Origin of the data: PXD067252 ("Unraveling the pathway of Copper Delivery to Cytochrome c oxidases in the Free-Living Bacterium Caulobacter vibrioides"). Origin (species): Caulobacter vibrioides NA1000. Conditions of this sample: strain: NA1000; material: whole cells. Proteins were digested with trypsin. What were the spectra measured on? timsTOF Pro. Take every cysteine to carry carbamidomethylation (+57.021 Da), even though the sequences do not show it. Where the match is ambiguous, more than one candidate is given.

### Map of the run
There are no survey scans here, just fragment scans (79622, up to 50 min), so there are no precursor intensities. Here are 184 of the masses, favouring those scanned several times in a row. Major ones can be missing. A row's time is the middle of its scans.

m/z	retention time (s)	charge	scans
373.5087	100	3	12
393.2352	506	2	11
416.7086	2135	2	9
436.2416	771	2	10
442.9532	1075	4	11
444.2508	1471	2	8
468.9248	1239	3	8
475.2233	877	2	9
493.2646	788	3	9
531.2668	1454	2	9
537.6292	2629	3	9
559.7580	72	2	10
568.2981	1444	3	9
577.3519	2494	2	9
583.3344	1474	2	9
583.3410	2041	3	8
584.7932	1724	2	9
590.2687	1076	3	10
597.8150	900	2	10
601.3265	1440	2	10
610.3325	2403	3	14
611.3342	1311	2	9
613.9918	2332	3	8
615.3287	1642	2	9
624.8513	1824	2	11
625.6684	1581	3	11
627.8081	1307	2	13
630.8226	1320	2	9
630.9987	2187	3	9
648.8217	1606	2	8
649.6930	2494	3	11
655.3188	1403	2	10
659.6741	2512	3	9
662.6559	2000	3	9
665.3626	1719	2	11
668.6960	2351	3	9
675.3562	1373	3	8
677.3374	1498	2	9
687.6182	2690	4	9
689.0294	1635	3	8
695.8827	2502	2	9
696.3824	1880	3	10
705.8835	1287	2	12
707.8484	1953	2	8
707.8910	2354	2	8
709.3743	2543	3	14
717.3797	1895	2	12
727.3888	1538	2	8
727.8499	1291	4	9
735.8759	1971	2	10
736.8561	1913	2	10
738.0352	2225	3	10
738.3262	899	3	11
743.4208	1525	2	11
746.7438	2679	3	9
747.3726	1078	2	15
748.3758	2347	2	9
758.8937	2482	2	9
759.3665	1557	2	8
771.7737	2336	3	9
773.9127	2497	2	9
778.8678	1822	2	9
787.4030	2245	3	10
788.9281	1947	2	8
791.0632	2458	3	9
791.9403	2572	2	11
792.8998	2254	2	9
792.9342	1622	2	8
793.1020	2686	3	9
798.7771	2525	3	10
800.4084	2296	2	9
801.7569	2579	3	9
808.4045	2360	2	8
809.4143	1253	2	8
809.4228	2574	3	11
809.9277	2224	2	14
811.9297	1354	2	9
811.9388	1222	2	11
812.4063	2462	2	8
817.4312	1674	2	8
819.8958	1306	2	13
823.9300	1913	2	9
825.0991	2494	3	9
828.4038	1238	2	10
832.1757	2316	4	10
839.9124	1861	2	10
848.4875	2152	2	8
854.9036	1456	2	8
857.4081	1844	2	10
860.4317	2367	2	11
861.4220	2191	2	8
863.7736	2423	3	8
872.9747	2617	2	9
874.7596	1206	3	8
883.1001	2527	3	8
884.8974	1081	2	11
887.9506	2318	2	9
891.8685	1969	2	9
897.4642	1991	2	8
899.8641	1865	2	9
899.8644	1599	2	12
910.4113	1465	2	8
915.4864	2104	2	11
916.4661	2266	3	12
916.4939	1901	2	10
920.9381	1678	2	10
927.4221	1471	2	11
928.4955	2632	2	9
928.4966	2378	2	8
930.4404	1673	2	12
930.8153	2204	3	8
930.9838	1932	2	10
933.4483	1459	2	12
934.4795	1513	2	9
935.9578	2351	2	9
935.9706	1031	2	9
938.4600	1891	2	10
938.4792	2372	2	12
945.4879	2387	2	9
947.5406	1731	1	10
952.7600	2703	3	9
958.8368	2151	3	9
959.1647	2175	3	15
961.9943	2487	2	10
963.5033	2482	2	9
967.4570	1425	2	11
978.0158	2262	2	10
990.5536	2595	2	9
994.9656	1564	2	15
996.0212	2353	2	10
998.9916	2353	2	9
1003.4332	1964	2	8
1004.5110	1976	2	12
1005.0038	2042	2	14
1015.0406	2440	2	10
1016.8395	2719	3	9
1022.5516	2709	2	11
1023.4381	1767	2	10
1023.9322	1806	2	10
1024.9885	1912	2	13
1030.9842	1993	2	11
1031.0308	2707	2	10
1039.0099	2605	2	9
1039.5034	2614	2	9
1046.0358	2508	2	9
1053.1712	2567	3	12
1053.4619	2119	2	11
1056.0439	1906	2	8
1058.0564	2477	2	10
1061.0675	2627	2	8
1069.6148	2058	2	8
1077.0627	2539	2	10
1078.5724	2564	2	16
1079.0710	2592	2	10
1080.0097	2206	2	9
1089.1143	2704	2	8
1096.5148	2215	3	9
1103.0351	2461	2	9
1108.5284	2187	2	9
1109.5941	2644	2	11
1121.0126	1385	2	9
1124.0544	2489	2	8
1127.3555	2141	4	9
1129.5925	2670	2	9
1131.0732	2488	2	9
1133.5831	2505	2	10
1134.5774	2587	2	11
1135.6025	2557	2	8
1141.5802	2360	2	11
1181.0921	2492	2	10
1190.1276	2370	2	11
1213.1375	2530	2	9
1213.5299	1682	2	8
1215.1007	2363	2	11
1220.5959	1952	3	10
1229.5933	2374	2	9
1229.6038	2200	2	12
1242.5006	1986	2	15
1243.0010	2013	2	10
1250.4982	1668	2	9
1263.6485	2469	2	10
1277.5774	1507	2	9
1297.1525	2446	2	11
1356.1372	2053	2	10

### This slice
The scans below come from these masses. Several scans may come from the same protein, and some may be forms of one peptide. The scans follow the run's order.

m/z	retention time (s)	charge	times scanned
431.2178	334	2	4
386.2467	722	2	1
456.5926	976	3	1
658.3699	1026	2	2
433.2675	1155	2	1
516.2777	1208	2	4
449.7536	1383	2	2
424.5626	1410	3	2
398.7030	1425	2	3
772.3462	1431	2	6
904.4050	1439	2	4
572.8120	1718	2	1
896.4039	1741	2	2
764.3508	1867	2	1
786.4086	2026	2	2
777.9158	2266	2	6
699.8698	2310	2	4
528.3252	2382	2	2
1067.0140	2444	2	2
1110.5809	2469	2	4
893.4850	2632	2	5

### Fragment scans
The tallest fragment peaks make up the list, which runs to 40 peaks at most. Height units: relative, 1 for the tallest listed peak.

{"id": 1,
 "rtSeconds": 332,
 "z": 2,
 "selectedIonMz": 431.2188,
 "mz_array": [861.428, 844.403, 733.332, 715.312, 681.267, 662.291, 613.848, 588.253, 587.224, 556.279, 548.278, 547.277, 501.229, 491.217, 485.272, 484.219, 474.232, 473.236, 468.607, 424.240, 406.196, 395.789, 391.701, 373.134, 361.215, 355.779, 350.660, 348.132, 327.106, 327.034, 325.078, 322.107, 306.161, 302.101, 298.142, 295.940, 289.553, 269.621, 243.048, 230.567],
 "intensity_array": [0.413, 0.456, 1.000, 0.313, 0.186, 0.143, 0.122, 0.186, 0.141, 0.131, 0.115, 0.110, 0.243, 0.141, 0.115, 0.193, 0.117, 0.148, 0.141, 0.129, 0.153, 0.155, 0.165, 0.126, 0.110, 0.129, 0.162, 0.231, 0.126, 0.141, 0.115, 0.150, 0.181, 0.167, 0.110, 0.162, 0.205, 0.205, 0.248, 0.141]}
Ion assignments:
361.215 y3 +VDK
547.277 y5 +DA
662.291 y6 +D
733.332 y7 +A
501.229 b5
715.312 b7 +VD
298.142 b3-NH3
473.236 a5
861.428 precursor
373.134 internal ADDA
Ranking:
* KADDAVDK (confidence 99%)

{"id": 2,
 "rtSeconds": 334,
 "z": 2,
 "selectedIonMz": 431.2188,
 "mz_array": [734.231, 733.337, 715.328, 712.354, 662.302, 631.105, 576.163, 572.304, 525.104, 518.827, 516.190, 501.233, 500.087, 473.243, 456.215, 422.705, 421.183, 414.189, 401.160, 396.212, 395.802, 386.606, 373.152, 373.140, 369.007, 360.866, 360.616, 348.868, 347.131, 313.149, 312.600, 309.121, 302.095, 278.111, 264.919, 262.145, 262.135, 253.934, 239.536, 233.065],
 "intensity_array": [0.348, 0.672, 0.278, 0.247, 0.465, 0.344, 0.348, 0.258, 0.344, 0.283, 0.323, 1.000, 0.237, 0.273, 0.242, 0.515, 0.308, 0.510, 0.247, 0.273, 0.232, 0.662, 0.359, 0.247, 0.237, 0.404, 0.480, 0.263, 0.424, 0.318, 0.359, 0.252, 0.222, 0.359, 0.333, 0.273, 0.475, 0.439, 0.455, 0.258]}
The same precursor as scan 1 and at about the same time. Recurring here: scan 1's b5, b7, y6 and y7.
Ion assignments:
662.302 y6
733.337 y7 +A
501.233 b5
715.328 b7 +VD
422.705 precursor-NH3^2
Ranking:
* KADDAVDK (confidence 99%)

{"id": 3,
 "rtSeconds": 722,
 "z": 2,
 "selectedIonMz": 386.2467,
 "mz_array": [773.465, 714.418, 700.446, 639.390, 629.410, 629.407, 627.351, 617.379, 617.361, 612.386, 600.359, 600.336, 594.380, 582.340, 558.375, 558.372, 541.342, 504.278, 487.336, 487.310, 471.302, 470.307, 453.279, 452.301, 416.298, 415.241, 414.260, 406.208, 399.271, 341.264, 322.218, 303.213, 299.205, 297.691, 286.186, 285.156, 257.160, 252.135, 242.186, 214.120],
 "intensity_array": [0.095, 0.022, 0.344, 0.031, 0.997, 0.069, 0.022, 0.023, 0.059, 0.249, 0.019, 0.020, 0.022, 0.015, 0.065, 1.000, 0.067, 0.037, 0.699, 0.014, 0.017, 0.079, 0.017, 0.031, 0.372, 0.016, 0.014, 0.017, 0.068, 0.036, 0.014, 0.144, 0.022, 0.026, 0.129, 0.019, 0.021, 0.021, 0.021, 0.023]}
Ion assignments:
303.213 y2 +KR
416.298 y3 +L
487.336 y4 +A
558.372 y5 +A
629.410 y6 +A
700.446 y7 +A
214.120 b3 +AAA
285.156 b4 +A
286.186 y2-NH3
399.271 y3-NH3
470.307 y4-NH3
541.342 y5-NH3
612.386 y6-NH3
257.160 a4
242.186 internal LK
Ranking:
* AAAAALKR (confidence 99%)

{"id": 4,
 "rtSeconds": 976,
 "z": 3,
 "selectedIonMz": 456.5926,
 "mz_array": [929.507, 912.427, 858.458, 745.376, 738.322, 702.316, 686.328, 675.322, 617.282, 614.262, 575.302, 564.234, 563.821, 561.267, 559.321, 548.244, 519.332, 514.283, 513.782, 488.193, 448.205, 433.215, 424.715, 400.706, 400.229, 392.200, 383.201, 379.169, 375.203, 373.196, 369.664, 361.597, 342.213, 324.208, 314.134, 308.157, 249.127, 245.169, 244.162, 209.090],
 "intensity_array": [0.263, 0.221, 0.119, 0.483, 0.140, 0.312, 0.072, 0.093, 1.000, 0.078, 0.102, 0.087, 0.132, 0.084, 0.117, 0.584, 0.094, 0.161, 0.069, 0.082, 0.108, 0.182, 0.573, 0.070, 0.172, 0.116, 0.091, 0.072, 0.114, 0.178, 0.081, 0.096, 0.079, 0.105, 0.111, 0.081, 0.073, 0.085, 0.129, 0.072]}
Ion assignments:
400.229 y3 +PQR
617.282 y5 +GC
745.376 y6 +K
373.196 y6^2
858.458 y7 +L
929.507 y8 +A
513.782 y9^2 +P
342.213 b3 +NKV
383.201 y3-NH3
324.208 b3-H2O
Ranking:
* NKVPALKGCPQR (confidence 99%)

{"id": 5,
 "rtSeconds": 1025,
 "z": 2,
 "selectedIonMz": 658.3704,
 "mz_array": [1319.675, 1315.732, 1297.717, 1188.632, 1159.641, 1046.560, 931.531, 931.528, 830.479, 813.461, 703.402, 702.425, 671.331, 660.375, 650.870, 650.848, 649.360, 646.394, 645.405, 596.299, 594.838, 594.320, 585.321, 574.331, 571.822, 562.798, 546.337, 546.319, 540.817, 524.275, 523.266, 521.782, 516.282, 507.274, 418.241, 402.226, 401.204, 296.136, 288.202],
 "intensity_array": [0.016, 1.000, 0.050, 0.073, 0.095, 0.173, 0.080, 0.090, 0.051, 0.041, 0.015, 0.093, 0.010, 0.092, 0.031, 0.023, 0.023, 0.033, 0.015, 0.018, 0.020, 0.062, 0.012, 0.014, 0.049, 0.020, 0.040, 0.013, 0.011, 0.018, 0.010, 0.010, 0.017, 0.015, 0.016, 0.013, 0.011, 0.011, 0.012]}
Ion assignments:
418.241 y3 +DRK
546.337 y4 +K
645.405 y5 +V
702.425 y6 +G
830.479 y7 +Q
931.531 y8 +T
1046.560 y9 +D
1159.641 y10 +L
671.331 b7
507.274 b10^2 +VKD
585.321 b11^2 +R
813.461 y7-NH3
596.299 b6-H2O
649.360 precursor-H2O^2
1315.732 precursor
Ranking:
* GVLDTQGVKDRK (confidence 99%)

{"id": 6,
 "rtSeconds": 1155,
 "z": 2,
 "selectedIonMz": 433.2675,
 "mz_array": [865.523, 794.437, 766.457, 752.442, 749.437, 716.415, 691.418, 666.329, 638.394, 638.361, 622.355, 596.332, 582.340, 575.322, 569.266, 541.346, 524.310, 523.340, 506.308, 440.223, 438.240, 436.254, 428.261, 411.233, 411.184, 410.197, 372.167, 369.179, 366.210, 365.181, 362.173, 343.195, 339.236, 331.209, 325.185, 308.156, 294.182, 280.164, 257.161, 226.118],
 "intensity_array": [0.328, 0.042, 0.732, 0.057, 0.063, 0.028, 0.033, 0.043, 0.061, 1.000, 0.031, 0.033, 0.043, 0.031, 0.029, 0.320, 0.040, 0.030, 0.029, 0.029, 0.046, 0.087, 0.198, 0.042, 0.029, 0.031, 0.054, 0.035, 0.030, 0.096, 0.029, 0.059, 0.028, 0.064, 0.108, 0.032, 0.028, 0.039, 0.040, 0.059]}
Ion assignments:
331.209 y3 +GVR
428.261 y4 +P
541.346 y5 +L
638.361 y6 +D[Dehydrated]
766.457 y7 +K
325.185 b3 +VKD[Dehydrated]
691.418 b7
257.161 y2-NH3
411.233 y4-NH3
749.437 y7-NH3
575.322 b6-NH3
865.523 precursor
226.118 internal KD[Dehydrated]
365.181 internal D[Dehydrated]LPG
436.254 internal KD[Dehydrated]LP
Ranking:
* VKD[Dehydrated]LPGVR (confidence 90%)

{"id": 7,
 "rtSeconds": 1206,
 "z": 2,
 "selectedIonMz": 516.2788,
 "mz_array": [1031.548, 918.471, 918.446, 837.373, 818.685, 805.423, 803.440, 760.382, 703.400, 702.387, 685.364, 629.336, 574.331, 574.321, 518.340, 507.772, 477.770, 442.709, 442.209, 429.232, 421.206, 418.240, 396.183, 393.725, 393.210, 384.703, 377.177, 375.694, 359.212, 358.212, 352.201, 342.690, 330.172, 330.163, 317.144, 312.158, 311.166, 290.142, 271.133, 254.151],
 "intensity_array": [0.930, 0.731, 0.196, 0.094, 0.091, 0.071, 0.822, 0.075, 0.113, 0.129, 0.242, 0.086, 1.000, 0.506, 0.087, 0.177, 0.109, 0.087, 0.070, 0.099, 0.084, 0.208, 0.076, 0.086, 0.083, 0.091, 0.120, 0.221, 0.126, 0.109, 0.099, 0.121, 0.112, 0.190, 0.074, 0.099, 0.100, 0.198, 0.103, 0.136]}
Ion assignments:
290.142 y2 +DR
418.240 y3 +K
574.331 y5 +GV
702.387 y6 +Q
803.440 y7 +T
918.471 y8 +D
330.163 b3 +LDT
685.364 y6-NH3
342.690 y6-H2O^2
393.210 y7-H2O^2
312.158 b3-H2O
507.772 precursor-NH3^2
1031.548 precursor
Ranking:
* LDTQGVKDR (confidence 99%)

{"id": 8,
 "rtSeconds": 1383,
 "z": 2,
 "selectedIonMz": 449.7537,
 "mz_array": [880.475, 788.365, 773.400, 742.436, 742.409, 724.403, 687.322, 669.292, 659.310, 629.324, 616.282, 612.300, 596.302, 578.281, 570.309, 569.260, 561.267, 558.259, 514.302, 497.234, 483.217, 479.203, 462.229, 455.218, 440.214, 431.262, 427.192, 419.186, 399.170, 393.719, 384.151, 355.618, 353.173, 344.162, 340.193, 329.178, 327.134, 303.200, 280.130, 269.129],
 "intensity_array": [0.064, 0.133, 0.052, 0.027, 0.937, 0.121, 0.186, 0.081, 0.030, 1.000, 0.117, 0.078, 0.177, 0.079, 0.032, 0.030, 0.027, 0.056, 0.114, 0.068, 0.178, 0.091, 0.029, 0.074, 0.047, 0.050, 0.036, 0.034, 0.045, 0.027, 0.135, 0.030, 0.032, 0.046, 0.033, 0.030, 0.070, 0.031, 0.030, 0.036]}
Relative to scan 5, this peptide measures about 417.23 Da lighter. Shifted by that mass: that scan's y8 to 514.302 (y5 here), y9 to 629.324 (y6 here), y10 to 742.409 (y7 here).
Ion assignments:
303.200 y3 +GVK
431.262 y4 +Q
514.302 y5 +T[Dehydrated]
629.324 y6 +D
742.409 y7 +L
596.302 b6
612.300 y6-NH3
724.403 y7-H2O
384.151 internal DT[Dehydrated]QG
440.214 internal LDT[Dehydrated]Q
Ranking:
* GVLDT[Dehydrated]QGVK (confidence 85%)

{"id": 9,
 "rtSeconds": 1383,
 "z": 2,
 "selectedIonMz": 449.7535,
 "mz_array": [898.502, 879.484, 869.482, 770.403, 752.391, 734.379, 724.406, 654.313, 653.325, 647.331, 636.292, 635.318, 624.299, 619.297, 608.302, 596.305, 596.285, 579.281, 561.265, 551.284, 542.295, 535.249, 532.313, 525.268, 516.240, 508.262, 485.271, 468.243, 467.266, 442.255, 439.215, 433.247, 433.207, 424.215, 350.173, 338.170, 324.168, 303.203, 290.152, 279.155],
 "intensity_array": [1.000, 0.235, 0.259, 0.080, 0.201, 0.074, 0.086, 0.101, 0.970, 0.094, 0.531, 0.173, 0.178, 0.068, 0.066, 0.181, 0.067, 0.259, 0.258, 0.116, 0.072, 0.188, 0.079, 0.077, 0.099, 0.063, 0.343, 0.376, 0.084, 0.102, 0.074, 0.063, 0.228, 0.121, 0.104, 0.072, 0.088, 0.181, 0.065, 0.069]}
Ion assignments: no assignments
Ranking: unassigned

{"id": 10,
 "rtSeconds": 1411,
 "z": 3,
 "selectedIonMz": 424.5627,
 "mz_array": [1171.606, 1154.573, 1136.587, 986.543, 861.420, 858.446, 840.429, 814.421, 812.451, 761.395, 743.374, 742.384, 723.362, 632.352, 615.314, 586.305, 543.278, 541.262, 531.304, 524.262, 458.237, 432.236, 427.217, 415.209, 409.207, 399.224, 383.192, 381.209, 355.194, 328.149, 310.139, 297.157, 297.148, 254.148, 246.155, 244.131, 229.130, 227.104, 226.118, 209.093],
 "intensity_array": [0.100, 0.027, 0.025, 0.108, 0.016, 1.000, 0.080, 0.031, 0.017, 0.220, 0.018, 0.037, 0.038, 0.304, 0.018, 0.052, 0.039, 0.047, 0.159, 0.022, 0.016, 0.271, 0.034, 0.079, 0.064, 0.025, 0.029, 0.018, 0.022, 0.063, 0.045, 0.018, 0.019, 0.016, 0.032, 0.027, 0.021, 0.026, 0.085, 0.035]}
Ion assignments:
246.155 y2 +AR
432.236 y3 +W
531.304 y4 +V
632.352 y5 +T
761.395 y6 +E
858.446 y7 +P
986.543 y8 +K
229.130 y2-NH3
415.209 y3-NH3
840.429 y7-H2O
723.362 b7-H2O
209.093 internal PE-H2O
227.104 internal PE
244.131 internal DK
310.139 internal PET-H2O
328.149 internal PET
427.217 internal PETV
458.237 internal TVWA
Ranking:
* VADKPETVWAR (confidence 99%)

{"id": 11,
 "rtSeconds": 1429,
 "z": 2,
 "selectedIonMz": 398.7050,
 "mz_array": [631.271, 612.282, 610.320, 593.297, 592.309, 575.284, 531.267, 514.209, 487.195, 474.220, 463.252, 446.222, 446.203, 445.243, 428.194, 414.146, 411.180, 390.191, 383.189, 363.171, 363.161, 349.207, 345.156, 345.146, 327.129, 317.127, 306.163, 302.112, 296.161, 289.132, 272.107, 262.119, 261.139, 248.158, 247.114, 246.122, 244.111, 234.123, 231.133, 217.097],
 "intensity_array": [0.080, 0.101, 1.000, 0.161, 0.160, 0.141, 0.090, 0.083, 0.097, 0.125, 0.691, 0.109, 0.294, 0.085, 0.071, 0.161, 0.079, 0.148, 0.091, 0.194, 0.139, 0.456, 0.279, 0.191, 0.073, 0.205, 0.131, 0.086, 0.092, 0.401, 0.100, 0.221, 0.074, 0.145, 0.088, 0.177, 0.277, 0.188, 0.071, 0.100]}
Ion assignments: no assignments
Ranking: unassigned

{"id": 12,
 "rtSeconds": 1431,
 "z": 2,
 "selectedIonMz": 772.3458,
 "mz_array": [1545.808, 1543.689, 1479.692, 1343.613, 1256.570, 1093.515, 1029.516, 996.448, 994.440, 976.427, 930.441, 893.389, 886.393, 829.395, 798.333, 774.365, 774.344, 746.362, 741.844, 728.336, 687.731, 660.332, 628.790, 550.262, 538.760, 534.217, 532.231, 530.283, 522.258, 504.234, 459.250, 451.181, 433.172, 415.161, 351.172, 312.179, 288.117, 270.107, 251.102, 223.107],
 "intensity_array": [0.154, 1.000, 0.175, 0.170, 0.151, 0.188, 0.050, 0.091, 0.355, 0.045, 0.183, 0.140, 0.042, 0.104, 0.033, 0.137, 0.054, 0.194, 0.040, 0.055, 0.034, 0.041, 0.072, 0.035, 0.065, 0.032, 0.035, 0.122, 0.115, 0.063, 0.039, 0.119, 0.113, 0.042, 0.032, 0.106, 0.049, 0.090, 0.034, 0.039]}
Ion assignments:
312.179 y2 +HR
459.250 y3 +F
530.283 y4 +A
746.362 y6 +SE
893.389 y7 +M[Oxidation]
994.440 y8 +T
1093.515 y9 +V
1256.570 y10 +Y
628.790 y10^2
1343.613 y11 +S
288.117 b3 +AES
451.181 b4 +Y
550.262 b5 +V
798.333 b7 +TM[Oxidation]
728.336 y6-H2O
829.395 y7-CH4SO
930.441 y8-CH4SO
976.427 y8-H2O
1029.516 y9-CH4SO
270.107 b3-H2O
433.172 b4-H2O
532.231 b5-H2O
522.258 a5
1543.689 precursor
223.107 internal SY-CO
251.102 internal SY
Ranking:
* AESYVTM[Oxidation]SEAFHR (confidence 99%)

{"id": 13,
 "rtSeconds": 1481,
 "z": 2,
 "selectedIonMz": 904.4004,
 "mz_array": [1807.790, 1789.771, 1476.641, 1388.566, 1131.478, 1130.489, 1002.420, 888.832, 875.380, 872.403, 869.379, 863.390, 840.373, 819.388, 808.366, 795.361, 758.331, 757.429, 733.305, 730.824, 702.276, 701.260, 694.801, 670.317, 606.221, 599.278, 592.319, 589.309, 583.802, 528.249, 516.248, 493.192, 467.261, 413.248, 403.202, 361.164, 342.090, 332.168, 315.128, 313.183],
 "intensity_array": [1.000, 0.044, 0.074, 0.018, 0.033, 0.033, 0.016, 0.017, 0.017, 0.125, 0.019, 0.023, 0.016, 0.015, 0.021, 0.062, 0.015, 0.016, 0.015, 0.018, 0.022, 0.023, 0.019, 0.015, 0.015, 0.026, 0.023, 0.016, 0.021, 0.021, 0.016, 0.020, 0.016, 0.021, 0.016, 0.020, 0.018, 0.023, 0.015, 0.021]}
Ion assignments:
528.249 y4
599.278 y5 +A
670.317 y6 +A
1130.489 y10
1476.641 y13 +AQF
795.361 y14^2 +I
332.168 b3 +AM[Oxidation]I
403.202 b4 +A
869.379 y8-NH3
1388.566 y12-NH3
694.801 y12-NH3^2
467.261 b5-CH4SO
872.403 precursor-CH4SO^2
1807.790 precursor
Ranking:
* AM[Oxidation]IAQFEDESAADHTR (confidence 90%)

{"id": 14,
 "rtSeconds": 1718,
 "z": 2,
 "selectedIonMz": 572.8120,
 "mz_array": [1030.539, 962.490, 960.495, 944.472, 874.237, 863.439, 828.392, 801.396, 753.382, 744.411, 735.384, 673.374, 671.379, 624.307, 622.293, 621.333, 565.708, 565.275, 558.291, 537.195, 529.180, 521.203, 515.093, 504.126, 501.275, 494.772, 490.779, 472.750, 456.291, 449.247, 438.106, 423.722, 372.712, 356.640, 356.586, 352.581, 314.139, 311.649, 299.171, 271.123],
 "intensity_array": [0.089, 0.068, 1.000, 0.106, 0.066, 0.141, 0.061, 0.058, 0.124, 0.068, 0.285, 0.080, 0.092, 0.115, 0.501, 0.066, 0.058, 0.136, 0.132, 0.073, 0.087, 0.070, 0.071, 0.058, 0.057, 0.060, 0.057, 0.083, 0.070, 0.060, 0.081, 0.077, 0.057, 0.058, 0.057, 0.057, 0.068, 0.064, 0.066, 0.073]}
Ion assignments:
565.275 y5
622.293 y6 +G
311.649 y6^2
735.384 y7 +I
863.439 y8 +Q
960.495 y9 +P
501.275 y5-CH4SO
671.379 y7-CH4SO
299.171 internal QIG
Ranking:
* AIPQIGSM[Oxidation]VGR (confidence 99%)

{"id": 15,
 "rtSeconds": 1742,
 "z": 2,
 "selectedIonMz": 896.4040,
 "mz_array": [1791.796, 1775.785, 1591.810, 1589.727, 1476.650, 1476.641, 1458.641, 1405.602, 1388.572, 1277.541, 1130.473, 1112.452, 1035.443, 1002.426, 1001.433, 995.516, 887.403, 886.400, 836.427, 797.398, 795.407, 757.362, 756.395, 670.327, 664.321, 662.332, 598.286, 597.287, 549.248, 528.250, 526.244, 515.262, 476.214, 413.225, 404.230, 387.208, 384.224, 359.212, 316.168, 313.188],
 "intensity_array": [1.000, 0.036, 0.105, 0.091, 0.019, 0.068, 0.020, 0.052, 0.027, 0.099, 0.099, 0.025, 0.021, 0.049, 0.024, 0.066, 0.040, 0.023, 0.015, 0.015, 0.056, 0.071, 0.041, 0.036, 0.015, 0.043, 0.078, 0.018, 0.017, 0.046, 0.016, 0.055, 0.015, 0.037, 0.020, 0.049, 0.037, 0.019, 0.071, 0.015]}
Compared with scan 13, this peptide measures about 15.99 Da lighter. Shared peaks include scan 13's y4, y6, y10 and y13. Moved by the same mass: scan 13's b3 to 316.168, b4 to 387.208.
Ion assignments:
413.225 y3 +HTR
528.250 y4 +D
670.327 y6 +AA
757.362 y7 +S
886.400 y8 +E
1001.433 y9 +D
1130.473 y10 +E
1277.541 y11 +F
1405.602 y12 +Q
1476.641 y13 +A
1589.727 y14 +I
316.168 b3 +AMI
387.208 b4 +A
515.262 b5 +Q
662.332 b6 +F
1035.443 b9 +EDE
1112.452 y10-H2O
1388.572 y12-NH3
1458.641 y13-H2O
359.212 a4
887.403 precursor-H2O^2
1791.796 precursor
313.188 internal IAQ
476.214 internal AQFE
Ranking:
* AMIAQFEDESAADHTR (confidence 99%)

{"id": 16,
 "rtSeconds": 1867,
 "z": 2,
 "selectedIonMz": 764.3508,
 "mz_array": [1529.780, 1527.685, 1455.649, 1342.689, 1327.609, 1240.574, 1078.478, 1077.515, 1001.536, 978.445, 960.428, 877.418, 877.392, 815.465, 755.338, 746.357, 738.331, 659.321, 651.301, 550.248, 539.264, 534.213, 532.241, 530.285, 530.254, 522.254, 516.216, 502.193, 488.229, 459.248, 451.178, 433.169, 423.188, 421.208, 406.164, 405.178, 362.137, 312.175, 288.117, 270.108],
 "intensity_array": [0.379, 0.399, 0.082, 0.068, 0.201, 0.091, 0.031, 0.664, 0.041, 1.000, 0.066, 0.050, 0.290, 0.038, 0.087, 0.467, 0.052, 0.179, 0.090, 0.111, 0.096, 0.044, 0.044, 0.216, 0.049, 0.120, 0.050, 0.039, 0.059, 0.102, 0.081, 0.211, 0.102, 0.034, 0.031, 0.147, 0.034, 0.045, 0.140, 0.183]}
Relative to scan 12, the neutral mass is about 15.99 Da lighter. The peaks in common include scan 12's b3, b4, b5, y2, y3, y4 and y6. Moved by the same mass: that scan's y7 to 877.392, y8 to 978.445, y9 to 1077.515, y10 to 1240.574, y11 to 1327.609.
Ion assignments:
312.175 y2 +HR
459.248 y3 +F
530.285 y4 +A
659.321 y5 +E
746.357 y6 +S
877.392 y7 +M
978.445 y8 +T
1077.515 y9 +V
539.264 y9^2
1240.574 y10 +Y
1327.609 y11 +S
288.117 b3 +AES
451.178 b4 +Y
550.248 b5 +V
651.301 b6 +T
960.428 y8-H2O
530.254 y9-H2O^2
270.108 b3-H2O
433.169 b4-H2O
532.241 b5-H2O
423.188 a4
522.254 a5
755.338 precursor-H2O^2
1527.685 precursor
Ranking:
* AESYVTMSEAFHR (confidence 99%)

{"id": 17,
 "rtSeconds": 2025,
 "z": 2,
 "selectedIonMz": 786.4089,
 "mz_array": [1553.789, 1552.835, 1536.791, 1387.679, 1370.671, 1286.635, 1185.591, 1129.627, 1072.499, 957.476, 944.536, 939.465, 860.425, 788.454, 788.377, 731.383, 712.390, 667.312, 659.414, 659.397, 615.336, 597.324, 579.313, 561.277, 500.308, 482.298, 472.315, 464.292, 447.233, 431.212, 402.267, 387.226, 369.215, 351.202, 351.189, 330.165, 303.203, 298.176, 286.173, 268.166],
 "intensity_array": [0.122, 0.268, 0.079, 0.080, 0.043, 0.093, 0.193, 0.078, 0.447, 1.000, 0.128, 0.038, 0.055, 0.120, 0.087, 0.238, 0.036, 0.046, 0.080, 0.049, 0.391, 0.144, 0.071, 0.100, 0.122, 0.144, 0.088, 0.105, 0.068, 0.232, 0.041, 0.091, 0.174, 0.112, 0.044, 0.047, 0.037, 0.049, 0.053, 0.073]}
Ion assignments:
447.233 y4
561.277 y5 +N
731.383 y7 +GL
860.425 y8 +E
957.476 y9 +P
1072.499 y10 +D
1185.591 y11 +L
1286.635 y12 +T
1387.679 y13 +T
286.173 b3 +ALT
387.226 b4 +T
500.308 b5 +L
615.336 b6 +D
712.390 b7 +P
939.465 y9-H2O
1370.671 y13-NH3
268.166 b3-H2O
369.215 b4-H2O
482.298 b5-H2O
597.324 b6-H2O
472.315 a5
330.165 internal TLD
431.212 internal TTLD
Ranking:
* ALTTLDPEGLNGTNR (confidence 99%)
Likely co-fragmented peptide: QIAENAGVEGSIVVGK [z=2] - y3 303.203, y7 659.414, y8 788.454, y12 1129.627

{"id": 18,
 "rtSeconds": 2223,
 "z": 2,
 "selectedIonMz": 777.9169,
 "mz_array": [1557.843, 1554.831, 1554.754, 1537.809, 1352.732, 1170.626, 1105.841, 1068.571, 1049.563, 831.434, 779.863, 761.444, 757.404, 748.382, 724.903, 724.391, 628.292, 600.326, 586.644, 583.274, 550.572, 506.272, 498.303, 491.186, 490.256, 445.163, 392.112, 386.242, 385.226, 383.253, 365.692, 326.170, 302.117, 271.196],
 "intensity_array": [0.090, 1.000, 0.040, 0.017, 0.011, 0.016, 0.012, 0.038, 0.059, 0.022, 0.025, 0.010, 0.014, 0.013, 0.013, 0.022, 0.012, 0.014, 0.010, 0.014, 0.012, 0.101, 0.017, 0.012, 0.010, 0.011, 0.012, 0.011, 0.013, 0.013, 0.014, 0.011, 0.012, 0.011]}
Ion assignments:
506.272 y4
831.434 y7 +PLD
1170.626 y10 +LPE
385.226 b3 +RLD
498.303 b4 +L
724.391 b6 +PE
1049.563 b9 +PLD
600.326 b11-H2O^2
1554.831 precursor
Ranking:
* RLDLPEPLDAPYR (confidence 90%)

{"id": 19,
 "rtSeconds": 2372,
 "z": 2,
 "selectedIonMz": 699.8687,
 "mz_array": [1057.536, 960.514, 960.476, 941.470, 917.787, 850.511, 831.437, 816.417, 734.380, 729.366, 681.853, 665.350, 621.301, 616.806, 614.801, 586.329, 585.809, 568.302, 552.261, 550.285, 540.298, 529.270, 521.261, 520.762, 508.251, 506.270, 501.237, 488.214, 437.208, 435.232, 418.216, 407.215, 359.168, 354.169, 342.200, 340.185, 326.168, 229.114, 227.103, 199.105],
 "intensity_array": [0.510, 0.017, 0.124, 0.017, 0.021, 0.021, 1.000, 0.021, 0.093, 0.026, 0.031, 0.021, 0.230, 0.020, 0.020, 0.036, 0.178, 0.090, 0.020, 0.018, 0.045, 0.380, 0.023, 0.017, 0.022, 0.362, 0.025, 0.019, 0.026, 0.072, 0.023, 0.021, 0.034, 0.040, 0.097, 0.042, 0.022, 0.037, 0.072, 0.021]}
Relative to scan 18, this peptide measures about 156.10 Da lighter. Shared peaks include scan 18's y4 and y7. Shifted by that mass: scan 18's b4 to 342.200 (b3 here), b6 to 568.302 (b5 here).
Ion assignments:
435.232 y3 +PYR
506.270 y4 +A
621.301 y5 +D
734.380 y6 +L
831.437 y7 +P
960.476 y8 +E
1057.536 y9 +P
529.270 y9^2
585.809 y10^2 +L
342.200 b3 +LDL
568.302 b5 +PE
665.350 b6 +P
418.216 y3-NH3
407.215 y7-H2O^2
520.762 y9-NH3^2
550.285 b5-H2O
540.298 a5
227.103 internal PE
326.168 internal DLP
340.185 internal LPE
521.261 y9-NH3^2 13C
Ranking:
* LDLPEPLDAPYR (confidence 99%)

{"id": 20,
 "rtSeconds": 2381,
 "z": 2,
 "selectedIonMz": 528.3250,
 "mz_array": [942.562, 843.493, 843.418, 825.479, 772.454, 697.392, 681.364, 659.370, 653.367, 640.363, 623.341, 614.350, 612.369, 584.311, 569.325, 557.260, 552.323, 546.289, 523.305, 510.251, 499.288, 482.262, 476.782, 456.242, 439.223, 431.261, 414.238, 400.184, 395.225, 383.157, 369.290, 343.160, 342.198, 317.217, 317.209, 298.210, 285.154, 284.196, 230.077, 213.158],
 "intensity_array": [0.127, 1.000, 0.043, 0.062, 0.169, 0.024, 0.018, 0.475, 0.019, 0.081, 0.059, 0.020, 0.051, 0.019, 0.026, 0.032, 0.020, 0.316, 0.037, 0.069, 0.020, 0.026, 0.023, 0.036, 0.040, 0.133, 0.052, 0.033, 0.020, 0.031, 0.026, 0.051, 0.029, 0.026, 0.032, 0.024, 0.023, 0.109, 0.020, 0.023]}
Ion assignments:
317.217 y3 +LGK
431.261 y4 +N
546.289 y5 +D
659.370 y6 +L
772.454 y7 +L
843.493 y8 +A
942.562 y9 +V
213.158 b2 +LV
284.196 b3 +A
414.238 y4-NH3
825.479 y8-H2O
230.077 internal DN
285.154 internal NLG
298.210 internal ALL
343.160 internal LDN
400.184 internal DNLG
456.242 internal LLDN
Ranking:
* LVALLDNLGK (confidence 99%)

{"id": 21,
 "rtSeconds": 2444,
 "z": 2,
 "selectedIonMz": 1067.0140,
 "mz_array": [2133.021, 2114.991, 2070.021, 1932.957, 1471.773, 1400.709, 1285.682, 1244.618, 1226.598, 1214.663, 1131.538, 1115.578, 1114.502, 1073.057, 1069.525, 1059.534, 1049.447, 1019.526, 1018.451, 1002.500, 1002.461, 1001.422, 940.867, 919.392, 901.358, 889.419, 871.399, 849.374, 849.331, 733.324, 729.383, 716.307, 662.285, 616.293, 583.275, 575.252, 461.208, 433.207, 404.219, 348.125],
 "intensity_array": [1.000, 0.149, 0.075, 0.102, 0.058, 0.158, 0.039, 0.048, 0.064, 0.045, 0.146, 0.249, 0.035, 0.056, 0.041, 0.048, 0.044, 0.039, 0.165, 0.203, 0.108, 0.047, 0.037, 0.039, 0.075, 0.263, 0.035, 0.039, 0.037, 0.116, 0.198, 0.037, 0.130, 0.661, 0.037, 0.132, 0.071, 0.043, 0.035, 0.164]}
Ion assignments:
404.219 y4
616.293 y6 +PD
729.383 y7 +L
889.419 y8 +C
1002.500 y9 +L
1115.578 y10 +I
1214.663 y11 +V
1285.682 y12 +A
1400.709 y13 +D
1471.773 y14 +A
1932.957 y18
348.125 b3 +AEM[Oxidation]
461.208 b4 +L
575.252 b5 +N
662.285 b6 +S
733.324 b7 +A
919.392 b9 +DA
1018.451 b10 +V
1131.538 b11 +I
1244.618 b12 +L
871.399 y8-H2O
716.307 b7-NH3
901.358 b9-H2O
1001.422 b10-NH3
1114.502 b11-NH3
1226.598 b12-H2O
2133.021 precursor
Ranking:
* AEM[Oxidation]LNSADAVILCLPDDAAK (confidence 99%)

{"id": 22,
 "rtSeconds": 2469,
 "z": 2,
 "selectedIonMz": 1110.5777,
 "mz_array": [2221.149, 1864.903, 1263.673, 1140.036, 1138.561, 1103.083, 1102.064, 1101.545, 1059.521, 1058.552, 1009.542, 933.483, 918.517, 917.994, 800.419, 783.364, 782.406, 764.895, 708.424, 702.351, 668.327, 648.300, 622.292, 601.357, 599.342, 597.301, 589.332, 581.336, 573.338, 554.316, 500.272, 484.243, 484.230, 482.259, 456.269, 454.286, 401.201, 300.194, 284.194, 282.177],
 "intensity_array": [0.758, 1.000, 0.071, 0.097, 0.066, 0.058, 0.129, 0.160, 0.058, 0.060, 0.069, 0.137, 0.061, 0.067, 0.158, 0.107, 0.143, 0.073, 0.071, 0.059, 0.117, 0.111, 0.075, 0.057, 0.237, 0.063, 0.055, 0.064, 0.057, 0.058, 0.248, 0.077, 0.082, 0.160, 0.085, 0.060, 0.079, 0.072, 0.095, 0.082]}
Ion assignments:
597.301 y5
783.364 y7 +DA
1009.542 y9 +II
500.272 b5
599.342 b6 +V
800.419 b8 +SN
482.259 b5-H2O
581.336 b6-H2O
782.406 b8-H2O
1102.064 precursor-NH3^2
300.194 internal VSL
Ranking:
* EAVSLVSNPNTVIIDASTAYR (confidence 90%)

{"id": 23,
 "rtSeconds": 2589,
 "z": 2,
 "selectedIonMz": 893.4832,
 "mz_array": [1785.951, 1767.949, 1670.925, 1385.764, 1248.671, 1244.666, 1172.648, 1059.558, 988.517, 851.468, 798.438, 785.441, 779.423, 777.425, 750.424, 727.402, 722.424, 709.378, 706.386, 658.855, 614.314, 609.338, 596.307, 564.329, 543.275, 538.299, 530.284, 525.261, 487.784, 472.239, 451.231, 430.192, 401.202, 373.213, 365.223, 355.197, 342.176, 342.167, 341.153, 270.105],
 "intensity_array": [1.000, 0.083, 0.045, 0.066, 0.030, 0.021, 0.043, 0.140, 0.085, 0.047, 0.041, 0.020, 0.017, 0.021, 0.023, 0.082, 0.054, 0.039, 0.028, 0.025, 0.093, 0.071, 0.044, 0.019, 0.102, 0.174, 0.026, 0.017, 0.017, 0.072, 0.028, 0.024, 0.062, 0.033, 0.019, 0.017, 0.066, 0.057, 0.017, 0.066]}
Ion assignments:
342.176 y3 +SVH
538.299 y5 +PV
609.338 y6 +A
722.424 y7 +L
851.468 y8 +E
988.517 y9 +H
1059.558 y10 +A
530.284 y10^2
1172.648 y11 +L
1385.764 y14 +AAA
785.441 y16^2 +AI
1670.925 y17 +T
401.202 b4
472.239 b5 +A
543.275 b6 +A
614.314 b7 +A
727.402 b8 +L
798.438 b9 +A
1248.671 b13
270.105 b3-H2O
525.261 b6-H2O
596.307 b7-H2O
709.378 b8-H2O
1785.951 precursor
355.197 internal APVS
451.231 internal LAHE
Ranking:
* DTAIAAALAHELAPVSVH (confidence 99%)

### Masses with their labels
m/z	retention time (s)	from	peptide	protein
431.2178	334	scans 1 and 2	KADDAVDK	Nucleoside permease (A0A0H3C775)
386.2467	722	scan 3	AAAAALKR	popA
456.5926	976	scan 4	NKVPALKGCPQR	rpsL
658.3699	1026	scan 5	GVLDTQGVKDRK	rpsL
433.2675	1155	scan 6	VKD[Dehydrated]LPGVR	rpsL
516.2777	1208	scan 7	LDTQGVKDR	rpsL
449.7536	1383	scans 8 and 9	GVLDT[Dehydrated]QGVK	rpsL
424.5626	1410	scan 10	VADKPETVWAR	popA
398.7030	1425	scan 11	unassigned	-
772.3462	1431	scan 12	AESYVTM[Oxidation]SEAFHR	popA
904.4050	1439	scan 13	AM[Oxidation]IAQFEDESAADHTR	argC
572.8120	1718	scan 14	AIPQIGSM[Oxidation]VGR	popA
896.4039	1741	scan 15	AMIAQFEDESAADHTR	argC
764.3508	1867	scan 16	AESYVTMSEAFHR	popA
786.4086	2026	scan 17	ALTTLDPEGLNGTNR	argC
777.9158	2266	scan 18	RLDLPEPLDAPYR	popA
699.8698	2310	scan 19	LDLPEPLDAPYR	popA
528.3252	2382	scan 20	LVALLDNLGK	argC
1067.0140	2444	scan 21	AEM[Oxidation]LNSADAVILCLPDDAAK	argC
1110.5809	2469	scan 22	EAVSLVSNPNTVIIDASTAYR	argC
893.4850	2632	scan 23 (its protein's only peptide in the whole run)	DTAIAAALAHELAPVSVH	DUF1150 domain-containing protein (A0A0H3CFQ2) (rests on one peptide)

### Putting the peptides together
- Scans 3, 10, 12, 14, 16, 18 and 19: 6 peptides of Cyclic di-GMP effector protein PopA (popA, A0A0H3C8I4). These scans cover residues 139-151, 232-244, 326-336, 344-354 and 431-438 of its 441 residues.
- Scans 4, 5, 6, 7 and 8: 5 peptides of Small ribosomal subunit protein uS12 (rpsL, B8H416). These scans cover residues 19-30, 87-94 and 100-111 of its 123 residues.
- Scans 13, 15, 17, 20, 21 and 22: 5 peptides of N-acetyl-gamma-glutamyl-phosphate reductase (argC, B8H555). These scans cover residues 47-87, 156-171, 256-270 and 286-295 of its 317 residues.